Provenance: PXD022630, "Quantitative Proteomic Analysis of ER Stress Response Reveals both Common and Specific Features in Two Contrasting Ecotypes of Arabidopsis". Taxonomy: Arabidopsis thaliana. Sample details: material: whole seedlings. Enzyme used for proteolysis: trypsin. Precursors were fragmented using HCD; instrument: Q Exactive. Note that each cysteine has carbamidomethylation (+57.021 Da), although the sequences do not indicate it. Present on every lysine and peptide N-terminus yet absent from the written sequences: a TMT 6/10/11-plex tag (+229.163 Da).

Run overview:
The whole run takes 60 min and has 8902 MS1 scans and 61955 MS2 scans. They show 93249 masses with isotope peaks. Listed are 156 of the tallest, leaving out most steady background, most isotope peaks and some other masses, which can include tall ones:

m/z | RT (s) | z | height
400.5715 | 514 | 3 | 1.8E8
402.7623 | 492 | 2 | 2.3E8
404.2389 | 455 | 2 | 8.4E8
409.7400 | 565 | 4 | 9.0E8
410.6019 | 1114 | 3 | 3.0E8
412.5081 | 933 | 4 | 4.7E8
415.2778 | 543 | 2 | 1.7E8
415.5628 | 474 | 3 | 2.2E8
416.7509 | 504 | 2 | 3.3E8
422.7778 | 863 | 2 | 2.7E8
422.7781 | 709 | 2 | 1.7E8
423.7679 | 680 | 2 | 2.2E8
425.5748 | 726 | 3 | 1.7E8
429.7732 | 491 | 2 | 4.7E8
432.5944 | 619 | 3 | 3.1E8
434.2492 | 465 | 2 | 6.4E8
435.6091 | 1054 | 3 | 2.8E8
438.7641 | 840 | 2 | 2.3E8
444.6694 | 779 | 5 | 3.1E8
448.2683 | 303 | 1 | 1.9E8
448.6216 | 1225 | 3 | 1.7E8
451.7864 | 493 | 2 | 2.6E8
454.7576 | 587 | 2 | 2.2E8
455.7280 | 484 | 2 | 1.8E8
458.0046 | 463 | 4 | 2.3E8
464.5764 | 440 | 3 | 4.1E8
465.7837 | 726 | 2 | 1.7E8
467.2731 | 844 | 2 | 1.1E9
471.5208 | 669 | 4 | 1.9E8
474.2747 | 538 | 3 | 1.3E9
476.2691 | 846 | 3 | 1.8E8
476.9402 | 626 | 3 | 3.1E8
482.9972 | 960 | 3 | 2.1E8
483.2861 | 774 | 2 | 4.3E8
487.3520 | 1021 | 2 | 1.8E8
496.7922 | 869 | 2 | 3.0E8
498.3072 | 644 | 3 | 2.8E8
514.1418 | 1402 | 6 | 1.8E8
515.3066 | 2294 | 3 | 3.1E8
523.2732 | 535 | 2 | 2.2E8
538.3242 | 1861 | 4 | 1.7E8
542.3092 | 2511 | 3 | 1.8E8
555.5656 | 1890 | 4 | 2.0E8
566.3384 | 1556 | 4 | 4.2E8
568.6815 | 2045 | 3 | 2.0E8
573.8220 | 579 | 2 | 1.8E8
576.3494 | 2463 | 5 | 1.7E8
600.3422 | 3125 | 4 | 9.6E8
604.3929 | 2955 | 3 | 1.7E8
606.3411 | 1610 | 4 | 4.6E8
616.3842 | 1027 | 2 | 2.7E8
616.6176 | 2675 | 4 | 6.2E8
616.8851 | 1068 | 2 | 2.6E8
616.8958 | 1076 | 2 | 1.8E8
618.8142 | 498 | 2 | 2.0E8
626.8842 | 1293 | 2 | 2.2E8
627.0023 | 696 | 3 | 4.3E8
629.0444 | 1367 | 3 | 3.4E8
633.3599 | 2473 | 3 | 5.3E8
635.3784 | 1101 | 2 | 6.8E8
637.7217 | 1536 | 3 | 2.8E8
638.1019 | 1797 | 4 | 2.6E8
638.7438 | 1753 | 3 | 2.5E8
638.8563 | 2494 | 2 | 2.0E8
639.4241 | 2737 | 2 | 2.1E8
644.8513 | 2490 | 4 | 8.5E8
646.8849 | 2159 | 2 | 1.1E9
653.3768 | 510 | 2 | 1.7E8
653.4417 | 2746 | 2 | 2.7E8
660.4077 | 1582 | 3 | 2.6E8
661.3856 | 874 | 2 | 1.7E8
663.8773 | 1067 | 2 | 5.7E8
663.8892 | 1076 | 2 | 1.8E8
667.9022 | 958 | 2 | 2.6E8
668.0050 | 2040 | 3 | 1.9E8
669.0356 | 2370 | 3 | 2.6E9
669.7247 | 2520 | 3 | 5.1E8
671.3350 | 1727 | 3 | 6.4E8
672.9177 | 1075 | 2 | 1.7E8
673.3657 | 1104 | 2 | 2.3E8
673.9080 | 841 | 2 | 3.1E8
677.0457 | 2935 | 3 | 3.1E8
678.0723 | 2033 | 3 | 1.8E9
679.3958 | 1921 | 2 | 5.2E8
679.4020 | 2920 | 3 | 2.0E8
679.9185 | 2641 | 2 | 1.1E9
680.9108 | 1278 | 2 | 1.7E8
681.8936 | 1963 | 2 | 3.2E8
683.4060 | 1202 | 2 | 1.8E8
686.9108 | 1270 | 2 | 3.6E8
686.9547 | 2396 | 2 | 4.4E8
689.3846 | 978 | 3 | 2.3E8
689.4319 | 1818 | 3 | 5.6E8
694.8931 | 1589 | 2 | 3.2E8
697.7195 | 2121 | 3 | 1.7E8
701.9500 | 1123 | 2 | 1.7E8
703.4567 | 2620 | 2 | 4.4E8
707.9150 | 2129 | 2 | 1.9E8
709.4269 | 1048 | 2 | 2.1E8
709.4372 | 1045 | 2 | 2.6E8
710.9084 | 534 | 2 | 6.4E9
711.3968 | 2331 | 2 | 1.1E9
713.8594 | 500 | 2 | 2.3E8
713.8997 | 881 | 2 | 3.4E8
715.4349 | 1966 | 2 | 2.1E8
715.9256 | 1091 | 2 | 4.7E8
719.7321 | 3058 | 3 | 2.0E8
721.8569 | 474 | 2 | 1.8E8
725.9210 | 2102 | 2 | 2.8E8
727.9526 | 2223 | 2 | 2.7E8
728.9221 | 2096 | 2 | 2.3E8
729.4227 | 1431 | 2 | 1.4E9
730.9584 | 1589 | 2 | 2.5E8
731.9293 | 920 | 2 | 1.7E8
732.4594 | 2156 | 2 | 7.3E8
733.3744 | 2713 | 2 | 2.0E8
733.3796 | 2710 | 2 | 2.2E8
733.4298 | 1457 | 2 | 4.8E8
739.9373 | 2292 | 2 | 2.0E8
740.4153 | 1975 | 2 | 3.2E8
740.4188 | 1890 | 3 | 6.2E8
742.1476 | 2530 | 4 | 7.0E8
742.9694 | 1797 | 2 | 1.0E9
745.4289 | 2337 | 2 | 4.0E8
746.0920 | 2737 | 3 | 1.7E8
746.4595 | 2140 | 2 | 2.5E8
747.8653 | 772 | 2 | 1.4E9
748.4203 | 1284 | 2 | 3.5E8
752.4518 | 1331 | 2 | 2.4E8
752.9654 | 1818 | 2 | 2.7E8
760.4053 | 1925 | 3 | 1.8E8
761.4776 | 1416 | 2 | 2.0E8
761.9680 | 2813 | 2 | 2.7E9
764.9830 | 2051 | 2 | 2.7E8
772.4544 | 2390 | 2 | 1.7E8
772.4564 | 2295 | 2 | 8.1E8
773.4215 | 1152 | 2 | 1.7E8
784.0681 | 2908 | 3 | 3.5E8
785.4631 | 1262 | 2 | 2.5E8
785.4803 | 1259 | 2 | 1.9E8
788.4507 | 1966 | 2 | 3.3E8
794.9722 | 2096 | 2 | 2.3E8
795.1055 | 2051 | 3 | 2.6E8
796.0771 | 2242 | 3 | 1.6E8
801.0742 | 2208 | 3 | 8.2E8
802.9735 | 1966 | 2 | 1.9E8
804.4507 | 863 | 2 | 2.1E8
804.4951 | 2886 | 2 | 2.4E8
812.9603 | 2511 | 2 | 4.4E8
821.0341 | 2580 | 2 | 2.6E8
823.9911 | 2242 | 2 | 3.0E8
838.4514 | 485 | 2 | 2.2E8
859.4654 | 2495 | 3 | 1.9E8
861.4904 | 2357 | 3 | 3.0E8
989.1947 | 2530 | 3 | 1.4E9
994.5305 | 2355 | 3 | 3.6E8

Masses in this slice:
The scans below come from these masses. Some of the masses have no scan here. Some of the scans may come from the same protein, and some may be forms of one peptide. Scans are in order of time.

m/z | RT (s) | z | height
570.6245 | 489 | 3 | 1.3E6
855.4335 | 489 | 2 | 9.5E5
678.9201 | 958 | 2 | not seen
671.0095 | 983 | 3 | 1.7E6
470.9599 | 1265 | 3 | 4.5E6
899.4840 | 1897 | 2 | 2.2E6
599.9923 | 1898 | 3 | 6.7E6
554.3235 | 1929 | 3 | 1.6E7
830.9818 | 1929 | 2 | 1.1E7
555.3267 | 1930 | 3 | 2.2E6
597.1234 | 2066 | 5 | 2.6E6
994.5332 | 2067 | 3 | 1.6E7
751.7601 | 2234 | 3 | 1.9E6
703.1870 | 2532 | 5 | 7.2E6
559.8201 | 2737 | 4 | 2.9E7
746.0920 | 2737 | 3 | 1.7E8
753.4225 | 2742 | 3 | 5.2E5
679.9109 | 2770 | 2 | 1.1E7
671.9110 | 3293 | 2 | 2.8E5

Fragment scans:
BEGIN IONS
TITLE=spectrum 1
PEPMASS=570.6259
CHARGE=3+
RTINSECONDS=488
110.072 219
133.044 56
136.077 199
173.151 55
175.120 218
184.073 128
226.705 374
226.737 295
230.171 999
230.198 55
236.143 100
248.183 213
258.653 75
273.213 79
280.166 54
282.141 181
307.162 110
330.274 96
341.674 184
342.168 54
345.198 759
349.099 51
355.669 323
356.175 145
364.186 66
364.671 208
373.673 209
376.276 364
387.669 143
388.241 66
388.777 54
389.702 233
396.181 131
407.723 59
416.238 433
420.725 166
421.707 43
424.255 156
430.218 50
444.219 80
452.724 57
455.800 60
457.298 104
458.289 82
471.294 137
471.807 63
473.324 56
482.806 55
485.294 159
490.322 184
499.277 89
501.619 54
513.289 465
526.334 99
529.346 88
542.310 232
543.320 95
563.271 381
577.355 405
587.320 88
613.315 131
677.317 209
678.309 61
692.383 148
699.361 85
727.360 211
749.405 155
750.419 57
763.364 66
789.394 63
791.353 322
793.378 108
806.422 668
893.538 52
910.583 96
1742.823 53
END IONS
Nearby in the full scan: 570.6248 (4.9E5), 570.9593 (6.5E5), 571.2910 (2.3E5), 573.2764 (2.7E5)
Assignments: 230.17 tag ion | 345.20 b1 | 806.42 y6 | 416.24 b2 | 577.36 y3 | 563.27 b3 | 376.28 y1 | 791.35 b5 | 727.36 b5-CH4SO | 677.32 b4 | 490.32 y2 | 749.41 y5 | 692.38 y4 | 613.32 b4-CH4SO | 499.28 b3-CH4SO | 763.36 a5 | 388.24 a2 | 789.39 y6-NH3 | 678.31 b4 isotope | 750.42 y5 isotope
Proposed peptide: DAM[Oxidation]NNLGGDSNK [0.99]

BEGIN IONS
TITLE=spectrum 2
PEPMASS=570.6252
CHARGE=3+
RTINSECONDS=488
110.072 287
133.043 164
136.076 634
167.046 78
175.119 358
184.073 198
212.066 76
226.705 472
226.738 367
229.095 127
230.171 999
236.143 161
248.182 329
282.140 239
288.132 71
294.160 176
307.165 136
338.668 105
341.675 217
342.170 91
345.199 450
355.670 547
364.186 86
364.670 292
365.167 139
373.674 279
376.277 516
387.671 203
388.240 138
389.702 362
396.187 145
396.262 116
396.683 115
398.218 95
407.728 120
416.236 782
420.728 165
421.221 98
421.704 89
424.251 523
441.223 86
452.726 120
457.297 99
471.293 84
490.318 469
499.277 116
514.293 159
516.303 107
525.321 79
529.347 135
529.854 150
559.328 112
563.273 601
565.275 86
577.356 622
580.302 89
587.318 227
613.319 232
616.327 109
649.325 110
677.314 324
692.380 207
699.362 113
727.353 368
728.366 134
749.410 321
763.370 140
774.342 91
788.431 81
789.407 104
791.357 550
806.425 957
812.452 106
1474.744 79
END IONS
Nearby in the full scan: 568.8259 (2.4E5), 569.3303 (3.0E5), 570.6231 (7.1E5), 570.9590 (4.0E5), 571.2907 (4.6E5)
Same precursor as scan 1 and at about the same time. Shared peaks include scan 1's b4, b5, y1, y2, y3, y4, y5 and y6.
Assignments: 230.17 tag ion | 806.43 y6 | 416.24 b2 | 577.36 y3 | 563.27 b3 | 791.36 b5 | 376.28 y1 | 490.32 y2 | 345.20 b1 | 727.35 b5-CH4SO | 677.31 b4 | 749.41 y5 | 613.32 b4-CH4SO | 692.38 y4 | 763.37 a5 | 388.24 a2 | 728.37 b5-CH4SO isotope | 499.28 b3-CH4SO | 649.33 a4 | 789.41 y6-NH3 | 774.34 b5-NH3
Proposed peptide: DAM[Oxidation]NNLGGDSNK [0.99]

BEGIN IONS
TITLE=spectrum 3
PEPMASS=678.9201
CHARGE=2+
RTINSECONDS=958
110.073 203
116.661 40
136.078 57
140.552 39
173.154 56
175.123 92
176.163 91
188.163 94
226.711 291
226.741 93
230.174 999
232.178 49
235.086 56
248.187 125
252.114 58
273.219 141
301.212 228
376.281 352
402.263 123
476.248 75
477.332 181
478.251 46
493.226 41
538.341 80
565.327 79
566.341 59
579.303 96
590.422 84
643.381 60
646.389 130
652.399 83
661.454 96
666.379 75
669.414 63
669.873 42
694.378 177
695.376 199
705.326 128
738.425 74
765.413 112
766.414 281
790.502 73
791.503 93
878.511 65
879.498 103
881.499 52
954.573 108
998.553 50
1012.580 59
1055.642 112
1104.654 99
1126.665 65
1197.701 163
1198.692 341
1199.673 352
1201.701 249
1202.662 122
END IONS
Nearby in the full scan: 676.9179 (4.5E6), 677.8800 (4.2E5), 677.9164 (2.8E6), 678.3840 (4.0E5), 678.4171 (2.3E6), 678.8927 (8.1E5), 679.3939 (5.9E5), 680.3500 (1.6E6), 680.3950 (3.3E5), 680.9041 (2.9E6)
Assignments: 230.17 tag ion | 376.28 y1 | 766.41 b5 isotope | 301.21 b1 | 695.38 b4 isotope | 477.33 y2 | 694.38 b4 | 273.22 a1 | 402.26 b2 | 765.41 b5 | 661.45 y4 | 791.50 y5 isotope | 590.42 y3 | 565.33 b3 | 666.38 a4 | 790.50 y5 | 878.51 b6 | 669.41 precursor-NH3++ | 136.08 imm Y
Proposed peptide: ATYEAITK as its M+2 isotope [0.99]

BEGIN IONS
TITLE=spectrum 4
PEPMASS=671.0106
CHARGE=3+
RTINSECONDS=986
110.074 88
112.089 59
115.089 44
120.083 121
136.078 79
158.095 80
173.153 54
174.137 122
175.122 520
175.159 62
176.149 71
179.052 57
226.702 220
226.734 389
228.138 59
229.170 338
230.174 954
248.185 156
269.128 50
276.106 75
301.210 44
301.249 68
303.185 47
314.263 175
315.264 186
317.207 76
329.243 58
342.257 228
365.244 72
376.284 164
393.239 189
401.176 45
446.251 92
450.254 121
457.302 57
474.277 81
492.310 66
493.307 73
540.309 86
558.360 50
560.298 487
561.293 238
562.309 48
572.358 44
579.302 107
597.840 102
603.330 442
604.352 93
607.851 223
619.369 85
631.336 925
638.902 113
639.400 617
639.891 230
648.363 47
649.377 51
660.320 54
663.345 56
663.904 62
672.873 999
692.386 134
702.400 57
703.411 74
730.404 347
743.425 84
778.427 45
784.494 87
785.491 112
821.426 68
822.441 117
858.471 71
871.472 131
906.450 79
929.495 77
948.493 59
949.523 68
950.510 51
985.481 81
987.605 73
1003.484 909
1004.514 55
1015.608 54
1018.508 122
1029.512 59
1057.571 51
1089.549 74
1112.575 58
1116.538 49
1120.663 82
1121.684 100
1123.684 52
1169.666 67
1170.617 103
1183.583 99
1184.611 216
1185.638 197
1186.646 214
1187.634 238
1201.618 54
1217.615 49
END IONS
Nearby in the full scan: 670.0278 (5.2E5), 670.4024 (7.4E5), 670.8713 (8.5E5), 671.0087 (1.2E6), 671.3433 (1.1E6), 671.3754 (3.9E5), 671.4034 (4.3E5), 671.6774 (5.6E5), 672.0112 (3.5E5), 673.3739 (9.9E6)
Assignments: 230.17 tag ion | 631.34 b4 | 175.12 y1 | 560.30 b3 | 730.40 b5 | 561.29 y4-H2O | 692.39 y5 | 1018.51 y8-CH4SO | 450.25 y3 | 120.08 imm F | 579.30 y4 | 446.25 b2 | 158.10 y1-NH3 | 929.50 b7 | 317.21 b1 | 1089.55 y9-CH4SO | 858.47 b6 | 821.43 y6 | 112.09 imm R-NH3 | 702.40 a5 | 1217.62 y10-CH4SO | 303.19 y2
Proposed peptide: SENAVQANM[Oxidation]ELEFQR [0.99]

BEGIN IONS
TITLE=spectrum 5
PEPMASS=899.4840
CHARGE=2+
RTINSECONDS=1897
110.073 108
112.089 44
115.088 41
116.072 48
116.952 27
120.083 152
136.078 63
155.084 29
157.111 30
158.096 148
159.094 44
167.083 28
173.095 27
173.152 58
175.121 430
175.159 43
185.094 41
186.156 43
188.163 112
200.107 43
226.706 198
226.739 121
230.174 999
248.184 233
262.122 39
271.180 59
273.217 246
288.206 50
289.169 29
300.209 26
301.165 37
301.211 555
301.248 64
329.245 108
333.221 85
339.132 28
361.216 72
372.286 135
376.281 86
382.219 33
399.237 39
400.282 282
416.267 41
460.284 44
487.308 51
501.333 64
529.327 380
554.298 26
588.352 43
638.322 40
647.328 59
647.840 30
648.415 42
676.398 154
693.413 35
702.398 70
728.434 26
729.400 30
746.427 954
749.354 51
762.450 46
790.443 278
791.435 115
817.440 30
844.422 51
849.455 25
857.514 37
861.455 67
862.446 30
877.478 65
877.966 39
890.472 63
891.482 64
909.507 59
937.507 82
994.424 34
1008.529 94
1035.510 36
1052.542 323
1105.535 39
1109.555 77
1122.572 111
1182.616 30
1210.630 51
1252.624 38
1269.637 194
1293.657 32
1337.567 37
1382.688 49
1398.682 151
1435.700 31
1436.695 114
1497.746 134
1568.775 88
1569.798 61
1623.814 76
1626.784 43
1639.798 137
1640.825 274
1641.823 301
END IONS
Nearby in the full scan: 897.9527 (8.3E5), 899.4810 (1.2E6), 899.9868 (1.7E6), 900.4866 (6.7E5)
Assignments: 230.17 tag ion | 746.43 y7 | 301.21 b1 | 175.12 y1 | 529.33 b3 | 1052.54 b7 | 400.28 b2 | 790.44 b5 | 273.22 a1 | 1269.64 y11 | 676.40 b4 | 120.08 imm F | 1398.68 y12 | 158.10 y1-NH3 | 372.29 a2 | 1497.75 y13 | 791.44 b5 isotope | 1122.57 y10 | 1008.53 y9 | 937.51 b6 | 1109.56 b8 | 1623.81 b13 | 861.46 y8 | 501.33 a3 | 890.47 precursor-H2O++ | 271.18 y2-NH3 | 909.51 a6 | 1210.63 b9 | 844.42 y8-NH3 | 487.31 y4 | 288.21 y2 | 1382.69 b11 | 762.45 a5 | 112.09 imm R-NH3 | 200.11 int AQ | 588.35 y5 | 416.27 y3 | 262.12 int FN | 1105.54 y10-NH3 | 399.24 y3-NH3 | 1252.62 y11-NH3 | 1035.51 b7-NH3 | 1293.66 b10-H2O | 157.11 y1-H2O | 862.45 y8 isotope | 729.40 y7-NH3 | 1182.62 a9 | 155.08 int TA-H2O | 173.10 int TA
Proposed peptide: AVEFNFN[Deamidated]GTTAQLR [0.99]

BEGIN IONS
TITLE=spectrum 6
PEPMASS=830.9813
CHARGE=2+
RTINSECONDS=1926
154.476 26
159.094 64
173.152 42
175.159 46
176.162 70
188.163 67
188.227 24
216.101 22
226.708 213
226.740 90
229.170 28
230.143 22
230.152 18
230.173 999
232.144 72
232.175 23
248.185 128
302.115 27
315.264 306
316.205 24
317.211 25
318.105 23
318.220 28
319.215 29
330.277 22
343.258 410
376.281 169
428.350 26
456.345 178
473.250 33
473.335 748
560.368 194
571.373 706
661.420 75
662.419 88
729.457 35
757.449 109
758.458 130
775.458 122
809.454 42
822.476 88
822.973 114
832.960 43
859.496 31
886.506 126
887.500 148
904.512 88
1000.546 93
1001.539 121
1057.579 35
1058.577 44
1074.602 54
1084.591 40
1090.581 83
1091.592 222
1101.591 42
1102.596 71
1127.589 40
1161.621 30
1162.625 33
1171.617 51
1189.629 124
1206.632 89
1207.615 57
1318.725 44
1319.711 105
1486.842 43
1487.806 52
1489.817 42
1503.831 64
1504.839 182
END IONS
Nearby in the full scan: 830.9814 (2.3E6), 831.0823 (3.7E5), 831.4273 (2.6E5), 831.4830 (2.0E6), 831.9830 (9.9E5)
Assignments: 230.17 tag ion | 473.34 y2 | 571.37 b3 | 343.26 b1 | 315.26 a1 | 560.37 y3 | 456.35 b2 | 376.28 y1 | 886.51 b5 | 775.46 y5 | 822.97 precursor-NH3++ isotope | 757.45 b4 | 1000.55 b6 | 822.48 precursor-NH3++ | 904.51 y6 | 1090.58 y7 | 661.42 y4 | 159.09 imm W | 1171.62 b8-NH3 | 1101.59 b7 | 729.46 a4 | 302.12 int DW | 428.35 a2 | 216.10 int NT
Proposed peptide: ILDWENTSPK [0.99]

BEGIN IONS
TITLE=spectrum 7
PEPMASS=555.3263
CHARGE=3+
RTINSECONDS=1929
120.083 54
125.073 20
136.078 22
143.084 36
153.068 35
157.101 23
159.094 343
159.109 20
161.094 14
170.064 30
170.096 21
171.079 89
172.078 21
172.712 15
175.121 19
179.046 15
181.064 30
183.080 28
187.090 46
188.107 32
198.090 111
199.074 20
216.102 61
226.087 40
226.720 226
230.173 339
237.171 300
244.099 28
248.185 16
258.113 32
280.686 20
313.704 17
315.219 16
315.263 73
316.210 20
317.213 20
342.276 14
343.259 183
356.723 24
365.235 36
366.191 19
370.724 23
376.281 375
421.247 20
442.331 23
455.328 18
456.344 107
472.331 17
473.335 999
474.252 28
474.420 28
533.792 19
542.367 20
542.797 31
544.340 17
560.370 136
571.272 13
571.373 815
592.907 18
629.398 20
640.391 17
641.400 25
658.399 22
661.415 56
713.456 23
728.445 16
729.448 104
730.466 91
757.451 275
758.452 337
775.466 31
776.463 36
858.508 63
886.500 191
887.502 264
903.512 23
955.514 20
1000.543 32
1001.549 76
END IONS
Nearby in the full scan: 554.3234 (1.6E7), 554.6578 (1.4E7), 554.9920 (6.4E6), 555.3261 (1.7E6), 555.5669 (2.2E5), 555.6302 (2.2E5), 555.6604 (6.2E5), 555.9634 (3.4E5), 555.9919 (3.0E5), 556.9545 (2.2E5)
Assignments: 473.34 y2 | 571.37 b3 | 376.28 y1 | 159.09 imm W | 230.17 tag ion | 758.45 b4 isotope | 237.17 y2++ | 757.45 b4 | 887.50 b5 isotope | 886.50 b5 | 343.26 b1 | 560.37 y3 | 198.09 int NT-H2O | 456.34 b2 | 1001.55 b6 isotope | 315.26 a1 | 858.51 a5 | 216.10 int NT | 661.42 y4 | 226.09 int EN-H2O | 776.46 y5 isotope | 188.11 int NT-CO | 1000.54 b6 | 775.47 y5 | 244.10 int EN | 280.69 y3++ | 455.33 y2-H2O
Proposed peptide: ILDWENTSPK as its M+3 isotope [0.98]

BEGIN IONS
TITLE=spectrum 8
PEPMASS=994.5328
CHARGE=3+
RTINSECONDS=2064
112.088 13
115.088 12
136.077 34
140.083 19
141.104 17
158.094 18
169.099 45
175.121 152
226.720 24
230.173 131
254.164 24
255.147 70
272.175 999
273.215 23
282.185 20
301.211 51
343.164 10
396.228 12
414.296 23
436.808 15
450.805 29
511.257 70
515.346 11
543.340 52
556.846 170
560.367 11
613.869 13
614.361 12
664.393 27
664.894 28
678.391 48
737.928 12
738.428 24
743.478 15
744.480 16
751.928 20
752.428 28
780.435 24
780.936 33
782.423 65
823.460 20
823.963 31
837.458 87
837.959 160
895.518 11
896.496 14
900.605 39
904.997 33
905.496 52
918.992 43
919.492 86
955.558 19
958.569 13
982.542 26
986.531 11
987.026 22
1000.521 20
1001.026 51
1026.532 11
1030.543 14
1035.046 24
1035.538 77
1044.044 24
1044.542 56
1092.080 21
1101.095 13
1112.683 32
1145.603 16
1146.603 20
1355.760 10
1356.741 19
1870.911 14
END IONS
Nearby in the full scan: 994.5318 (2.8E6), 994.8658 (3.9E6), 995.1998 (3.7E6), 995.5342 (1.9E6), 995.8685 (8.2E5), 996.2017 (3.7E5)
Assignments: 272.18 y2 | 556.85 b6++ | 837.96 b12++ isotope | 175.12 y1 | 230.17 tag ion | 837.46 b12++ | 919.49 b13++ isotope | 511.26 int PALND | 255.15 y2-NH3 | 782.42 y7 | 1044.54 b15++ isotope | 543.34 b3 | 301.21 b1 | 678.39 b9++ | 169.10 int PA | 918.99 b13++ | 900.61 b4 | 136.08 imm Y | 780.94 b11++ isotope | 1112.68 b6 | 450.81 b4++ | 752.43 b10++ isotope | 982.54 y9 | 1044.04 b15++ | 254.16 y2-H2O | 780.44 b11++ | 414.30 b2 | 273.22 a1 | 751.93 b10++ | 282.19 int LPA | 1000.52 b14++ | 1146.60 y10 isotope | 158.09 y1-NH3 | 141.10 int PA-CO | 1145.60 y10 | 613.87 b8++ | 112.09 imm R-NH3 | 614.36 b8++ isotope | 396.23 int PALN | 515.35 a3 | 895.52 y8 | 343.16 int LND | 1355.76 b9
Proposed peptide: ALEKPDGGEFGNYYSLPALNDPR [0.99]

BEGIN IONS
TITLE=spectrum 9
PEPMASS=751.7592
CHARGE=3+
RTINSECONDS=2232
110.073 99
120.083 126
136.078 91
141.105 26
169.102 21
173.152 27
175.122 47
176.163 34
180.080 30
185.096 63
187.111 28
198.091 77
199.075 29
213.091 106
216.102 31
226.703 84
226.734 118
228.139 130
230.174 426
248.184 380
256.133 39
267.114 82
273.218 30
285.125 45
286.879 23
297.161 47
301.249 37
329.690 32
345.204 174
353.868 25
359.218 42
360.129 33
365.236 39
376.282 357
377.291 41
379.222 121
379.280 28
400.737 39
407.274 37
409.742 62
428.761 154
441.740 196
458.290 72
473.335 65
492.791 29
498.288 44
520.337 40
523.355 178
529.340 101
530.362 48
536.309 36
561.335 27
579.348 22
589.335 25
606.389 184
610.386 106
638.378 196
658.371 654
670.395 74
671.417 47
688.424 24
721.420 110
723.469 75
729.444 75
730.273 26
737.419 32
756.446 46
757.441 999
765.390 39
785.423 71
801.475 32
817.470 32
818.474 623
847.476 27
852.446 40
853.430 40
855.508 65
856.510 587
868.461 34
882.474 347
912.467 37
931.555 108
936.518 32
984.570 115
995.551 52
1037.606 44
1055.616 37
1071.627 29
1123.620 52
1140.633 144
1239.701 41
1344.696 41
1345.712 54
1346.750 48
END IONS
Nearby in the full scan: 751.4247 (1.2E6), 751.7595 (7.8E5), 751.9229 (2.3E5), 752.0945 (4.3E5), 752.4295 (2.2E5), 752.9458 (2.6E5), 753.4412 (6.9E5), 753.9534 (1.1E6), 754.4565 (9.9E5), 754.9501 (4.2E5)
Assignments: 757.44 b5 | 658.37 b4 | 818.47 y5-CH4SO | 856.51 b6 | 230.17 tag ion | 376.28 y1 | 882.47 y5 | 441.74 y5++ | 606.39 y3-CH4SO | 523.36 y2 | 1140.63 b9-H2O | 228.14 int VQ | 120.08 imm F | 984.57 b7 | 721.42 y4-CH4SO | 931.56 y6-CH4SO | 213.09 int PD | 198.09 int QS-H2O | 729.44 a5 | 670.40 y3 | 458.29 b2 | 785.42 y4 | 185.10 int PD-CO | 409.74 y5-CH4SO++ | 995.55 y6 | 498.29 y6++ | 359.22 b1 | 1239.70 b10-H2O | 377.29 y1 isotope | 360.13 int PDM[Oxidation] | 216.10 int QS | 187.11 int SV | 169.10 int SV-H2O
Proposed peptide: EVAEVVQSSVLPDM[Oxidation]FK as its M+1 isotope [0.99]

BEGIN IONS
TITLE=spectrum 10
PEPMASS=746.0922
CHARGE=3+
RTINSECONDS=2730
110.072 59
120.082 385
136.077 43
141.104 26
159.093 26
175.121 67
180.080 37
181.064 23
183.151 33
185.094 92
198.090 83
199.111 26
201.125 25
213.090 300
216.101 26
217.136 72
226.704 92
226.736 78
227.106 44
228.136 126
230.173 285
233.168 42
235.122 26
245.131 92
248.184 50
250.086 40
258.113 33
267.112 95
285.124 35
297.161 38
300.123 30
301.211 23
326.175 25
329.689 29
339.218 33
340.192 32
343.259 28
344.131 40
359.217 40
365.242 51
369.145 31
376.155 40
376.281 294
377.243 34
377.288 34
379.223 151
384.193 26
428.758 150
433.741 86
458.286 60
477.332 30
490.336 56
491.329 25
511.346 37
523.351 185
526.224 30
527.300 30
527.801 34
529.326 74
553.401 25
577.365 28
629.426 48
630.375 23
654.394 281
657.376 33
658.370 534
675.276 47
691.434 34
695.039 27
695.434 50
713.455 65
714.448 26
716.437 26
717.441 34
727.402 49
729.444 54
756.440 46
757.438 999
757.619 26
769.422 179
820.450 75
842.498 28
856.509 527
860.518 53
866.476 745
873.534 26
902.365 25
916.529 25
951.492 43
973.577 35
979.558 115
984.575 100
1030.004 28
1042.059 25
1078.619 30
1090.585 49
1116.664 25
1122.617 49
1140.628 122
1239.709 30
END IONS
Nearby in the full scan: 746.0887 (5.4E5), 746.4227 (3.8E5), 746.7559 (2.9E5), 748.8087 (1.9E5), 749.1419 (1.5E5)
Assignments: 757.44 b5 | 866.48 y5 | 658.37 b4 | 856.51 b6 | 120.08 imm F | 213.09 int PD | 376.28 y1 | 230.17 tag ion | 654.39 y3 | 523.35 y2 | 769.42 y4 | 228.14 int VQ | 1140.63 b9-H2O | 979.56 y6 | 984.58 b7 | 185.09 int PD-CO | 433.74 y5++ | 198.09 int QS-H2O | 529.33 b3 | 458.29 b2 | 729.44 a5 | 344.13 int PDM | 359.22 b1 | 377.29 y1 isotope | 216.10 int QS | 326.18 int LPD | 630.38 a4
Proposed peptide: EVAEVVQSSVLPDMFK [0.99]

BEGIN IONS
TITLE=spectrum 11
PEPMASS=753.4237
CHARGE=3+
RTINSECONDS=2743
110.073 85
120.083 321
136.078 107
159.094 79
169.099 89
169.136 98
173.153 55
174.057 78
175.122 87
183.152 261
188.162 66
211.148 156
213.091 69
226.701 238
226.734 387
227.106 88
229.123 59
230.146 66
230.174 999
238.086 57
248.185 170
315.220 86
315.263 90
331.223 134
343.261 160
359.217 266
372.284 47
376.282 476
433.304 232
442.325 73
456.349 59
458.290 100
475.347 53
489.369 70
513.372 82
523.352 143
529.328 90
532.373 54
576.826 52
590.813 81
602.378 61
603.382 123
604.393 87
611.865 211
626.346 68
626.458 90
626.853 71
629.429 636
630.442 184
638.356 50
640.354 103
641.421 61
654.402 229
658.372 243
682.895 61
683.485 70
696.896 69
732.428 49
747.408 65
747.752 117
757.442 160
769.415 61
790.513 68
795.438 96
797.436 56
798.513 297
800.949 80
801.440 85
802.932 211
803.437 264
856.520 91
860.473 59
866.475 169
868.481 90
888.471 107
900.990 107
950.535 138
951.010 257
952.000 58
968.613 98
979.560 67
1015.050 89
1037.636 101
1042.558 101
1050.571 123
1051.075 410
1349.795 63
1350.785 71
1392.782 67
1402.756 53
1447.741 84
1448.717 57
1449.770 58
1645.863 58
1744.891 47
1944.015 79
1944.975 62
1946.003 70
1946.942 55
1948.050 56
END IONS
Assignments: none
Proposed peptide: no confident match

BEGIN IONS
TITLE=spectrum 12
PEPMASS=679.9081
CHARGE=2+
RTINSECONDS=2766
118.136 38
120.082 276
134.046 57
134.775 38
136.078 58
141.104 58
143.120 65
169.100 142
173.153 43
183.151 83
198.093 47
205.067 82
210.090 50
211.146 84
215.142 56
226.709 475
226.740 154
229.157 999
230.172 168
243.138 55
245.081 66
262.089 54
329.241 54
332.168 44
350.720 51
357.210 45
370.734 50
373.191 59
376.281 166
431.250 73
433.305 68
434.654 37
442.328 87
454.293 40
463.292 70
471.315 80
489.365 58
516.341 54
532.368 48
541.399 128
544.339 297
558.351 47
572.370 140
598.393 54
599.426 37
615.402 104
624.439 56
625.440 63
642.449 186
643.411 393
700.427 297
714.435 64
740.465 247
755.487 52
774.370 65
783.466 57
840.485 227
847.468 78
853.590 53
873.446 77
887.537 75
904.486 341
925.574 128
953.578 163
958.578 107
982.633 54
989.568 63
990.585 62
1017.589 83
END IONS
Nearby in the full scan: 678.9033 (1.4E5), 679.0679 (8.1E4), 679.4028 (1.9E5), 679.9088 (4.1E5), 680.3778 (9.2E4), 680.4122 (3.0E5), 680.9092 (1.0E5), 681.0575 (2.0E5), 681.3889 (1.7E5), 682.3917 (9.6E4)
Assignments: 229.16 y2 | 643.41 b4 | 904.49 b7 | 700.43 b5 | 544.34 b3 | 840.49 b7-CH4SO | 230.17 tag ion | 953.58 b8-CH4SO | 615.40 a4 | 211.15 y2-H2O | 1017.59 b8 | 847.47 b6 | 431.25 b2 | 989.57 a8 | 990.59 a8 isotope | 783.47 b6-CH4SO | 516.34 a3 | 262.09 int GM[Oxidation]G
Proposed peptide: SNLVGM[Oxidation]GIIPL [0.99]

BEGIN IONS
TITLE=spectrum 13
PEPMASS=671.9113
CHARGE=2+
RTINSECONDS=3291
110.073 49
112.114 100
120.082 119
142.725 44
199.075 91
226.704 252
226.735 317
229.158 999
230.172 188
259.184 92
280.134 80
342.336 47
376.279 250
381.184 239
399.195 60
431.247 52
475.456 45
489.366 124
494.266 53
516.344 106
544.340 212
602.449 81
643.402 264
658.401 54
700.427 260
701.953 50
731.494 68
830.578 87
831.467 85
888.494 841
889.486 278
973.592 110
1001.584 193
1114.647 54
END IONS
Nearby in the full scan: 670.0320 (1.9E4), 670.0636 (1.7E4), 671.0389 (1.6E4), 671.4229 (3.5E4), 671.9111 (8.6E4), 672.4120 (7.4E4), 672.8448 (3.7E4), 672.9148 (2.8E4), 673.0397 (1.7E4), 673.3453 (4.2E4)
Compared with scan 12, the neutral mass is about 15.99 Da lighter. Shared peaks include that scan's b2, b3, b4, b5 and y2. Shifted by that mass: scan 12's b6 to 831.47, b7 to 888.49, b8 to 1001.58.
Assignments: 229.16 y2 | 888.49 b7 | 889.49 b7 isotope | 643.40 b4 | 700.43 b5 | 544.34 b3 | 1001.58 b8 | 230.17 tag ion | 973.59 a8 | 516.34 a3 | 831.47 b6 | 1114.65 b9 | 431.25 b2
Proposed peptide: SNLVGMGIIPL [0.99]

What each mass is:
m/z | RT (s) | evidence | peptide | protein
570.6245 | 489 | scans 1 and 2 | DAM[Oxidation]NNLGGDSNK | ACO1
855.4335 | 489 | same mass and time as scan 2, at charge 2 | DAM[Oxidation]NNLGGDSNK | ACO1
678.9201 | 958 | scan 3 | ATYEAITK as its M+2 isotope | ACO1
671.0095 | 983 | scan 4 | SENAVQANM[Oxidation]ELEFQR | ACO1 (or a close relative)
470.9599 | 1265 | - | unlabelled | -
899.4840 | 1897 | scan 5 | AVEFNFN[Deamidated]GTTAQLR | ACO1
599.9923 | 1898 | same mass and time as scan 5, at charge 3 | AVEFNFN[Deamidated]GTTAQLR | ACO1
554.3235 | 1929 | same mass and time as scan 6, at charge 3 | ILDWENTSPK | ACO1
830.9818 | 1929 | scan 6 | ILDWENTSPK | ACO1
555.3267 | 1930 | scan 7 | ILDWENTSPK as its M+3 isotope | ACO1
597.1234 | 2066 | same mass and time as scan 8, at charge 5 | ALEKPDGGEFGNYYSLPALNDPR | ACO1
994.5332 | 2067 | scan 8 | ALEKPDGGEFGNYYSLPALNDPR | ACO1
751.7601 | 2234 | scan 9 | EVAEVVQSSVLPDM[Oxidation]FK as its M+1 isotope | ACO1
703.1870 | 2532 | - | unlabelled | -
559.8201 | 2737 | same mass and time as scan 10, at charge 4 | EVAEVVQSSVLPDMFK | ACO1
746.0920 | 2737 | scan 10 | EVAEVVQSSVLPDMFK | ACO1
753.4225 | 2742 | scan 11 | unlabelled | -
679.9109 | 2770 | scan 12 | SNLVGM[Oxidation]GIIPL | ACO1 (or a close relative)
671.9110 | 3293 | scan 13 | SNLVGMGIIPL | ACO1 (or a close relative)

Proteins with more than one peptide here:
- Scans 1, 2, 3, 4, 5, 6, 7, 8, 9, 10, 12 and 13: 8 peptides of Aconitate hydratase 1 (ACO1, Q42560). These scans cover residues 13-35, 67-76, 106-117, 139-153, 416-429, 599-622 and 811-821 of its 898 residues. 2 of the peptides could also come from a close relative.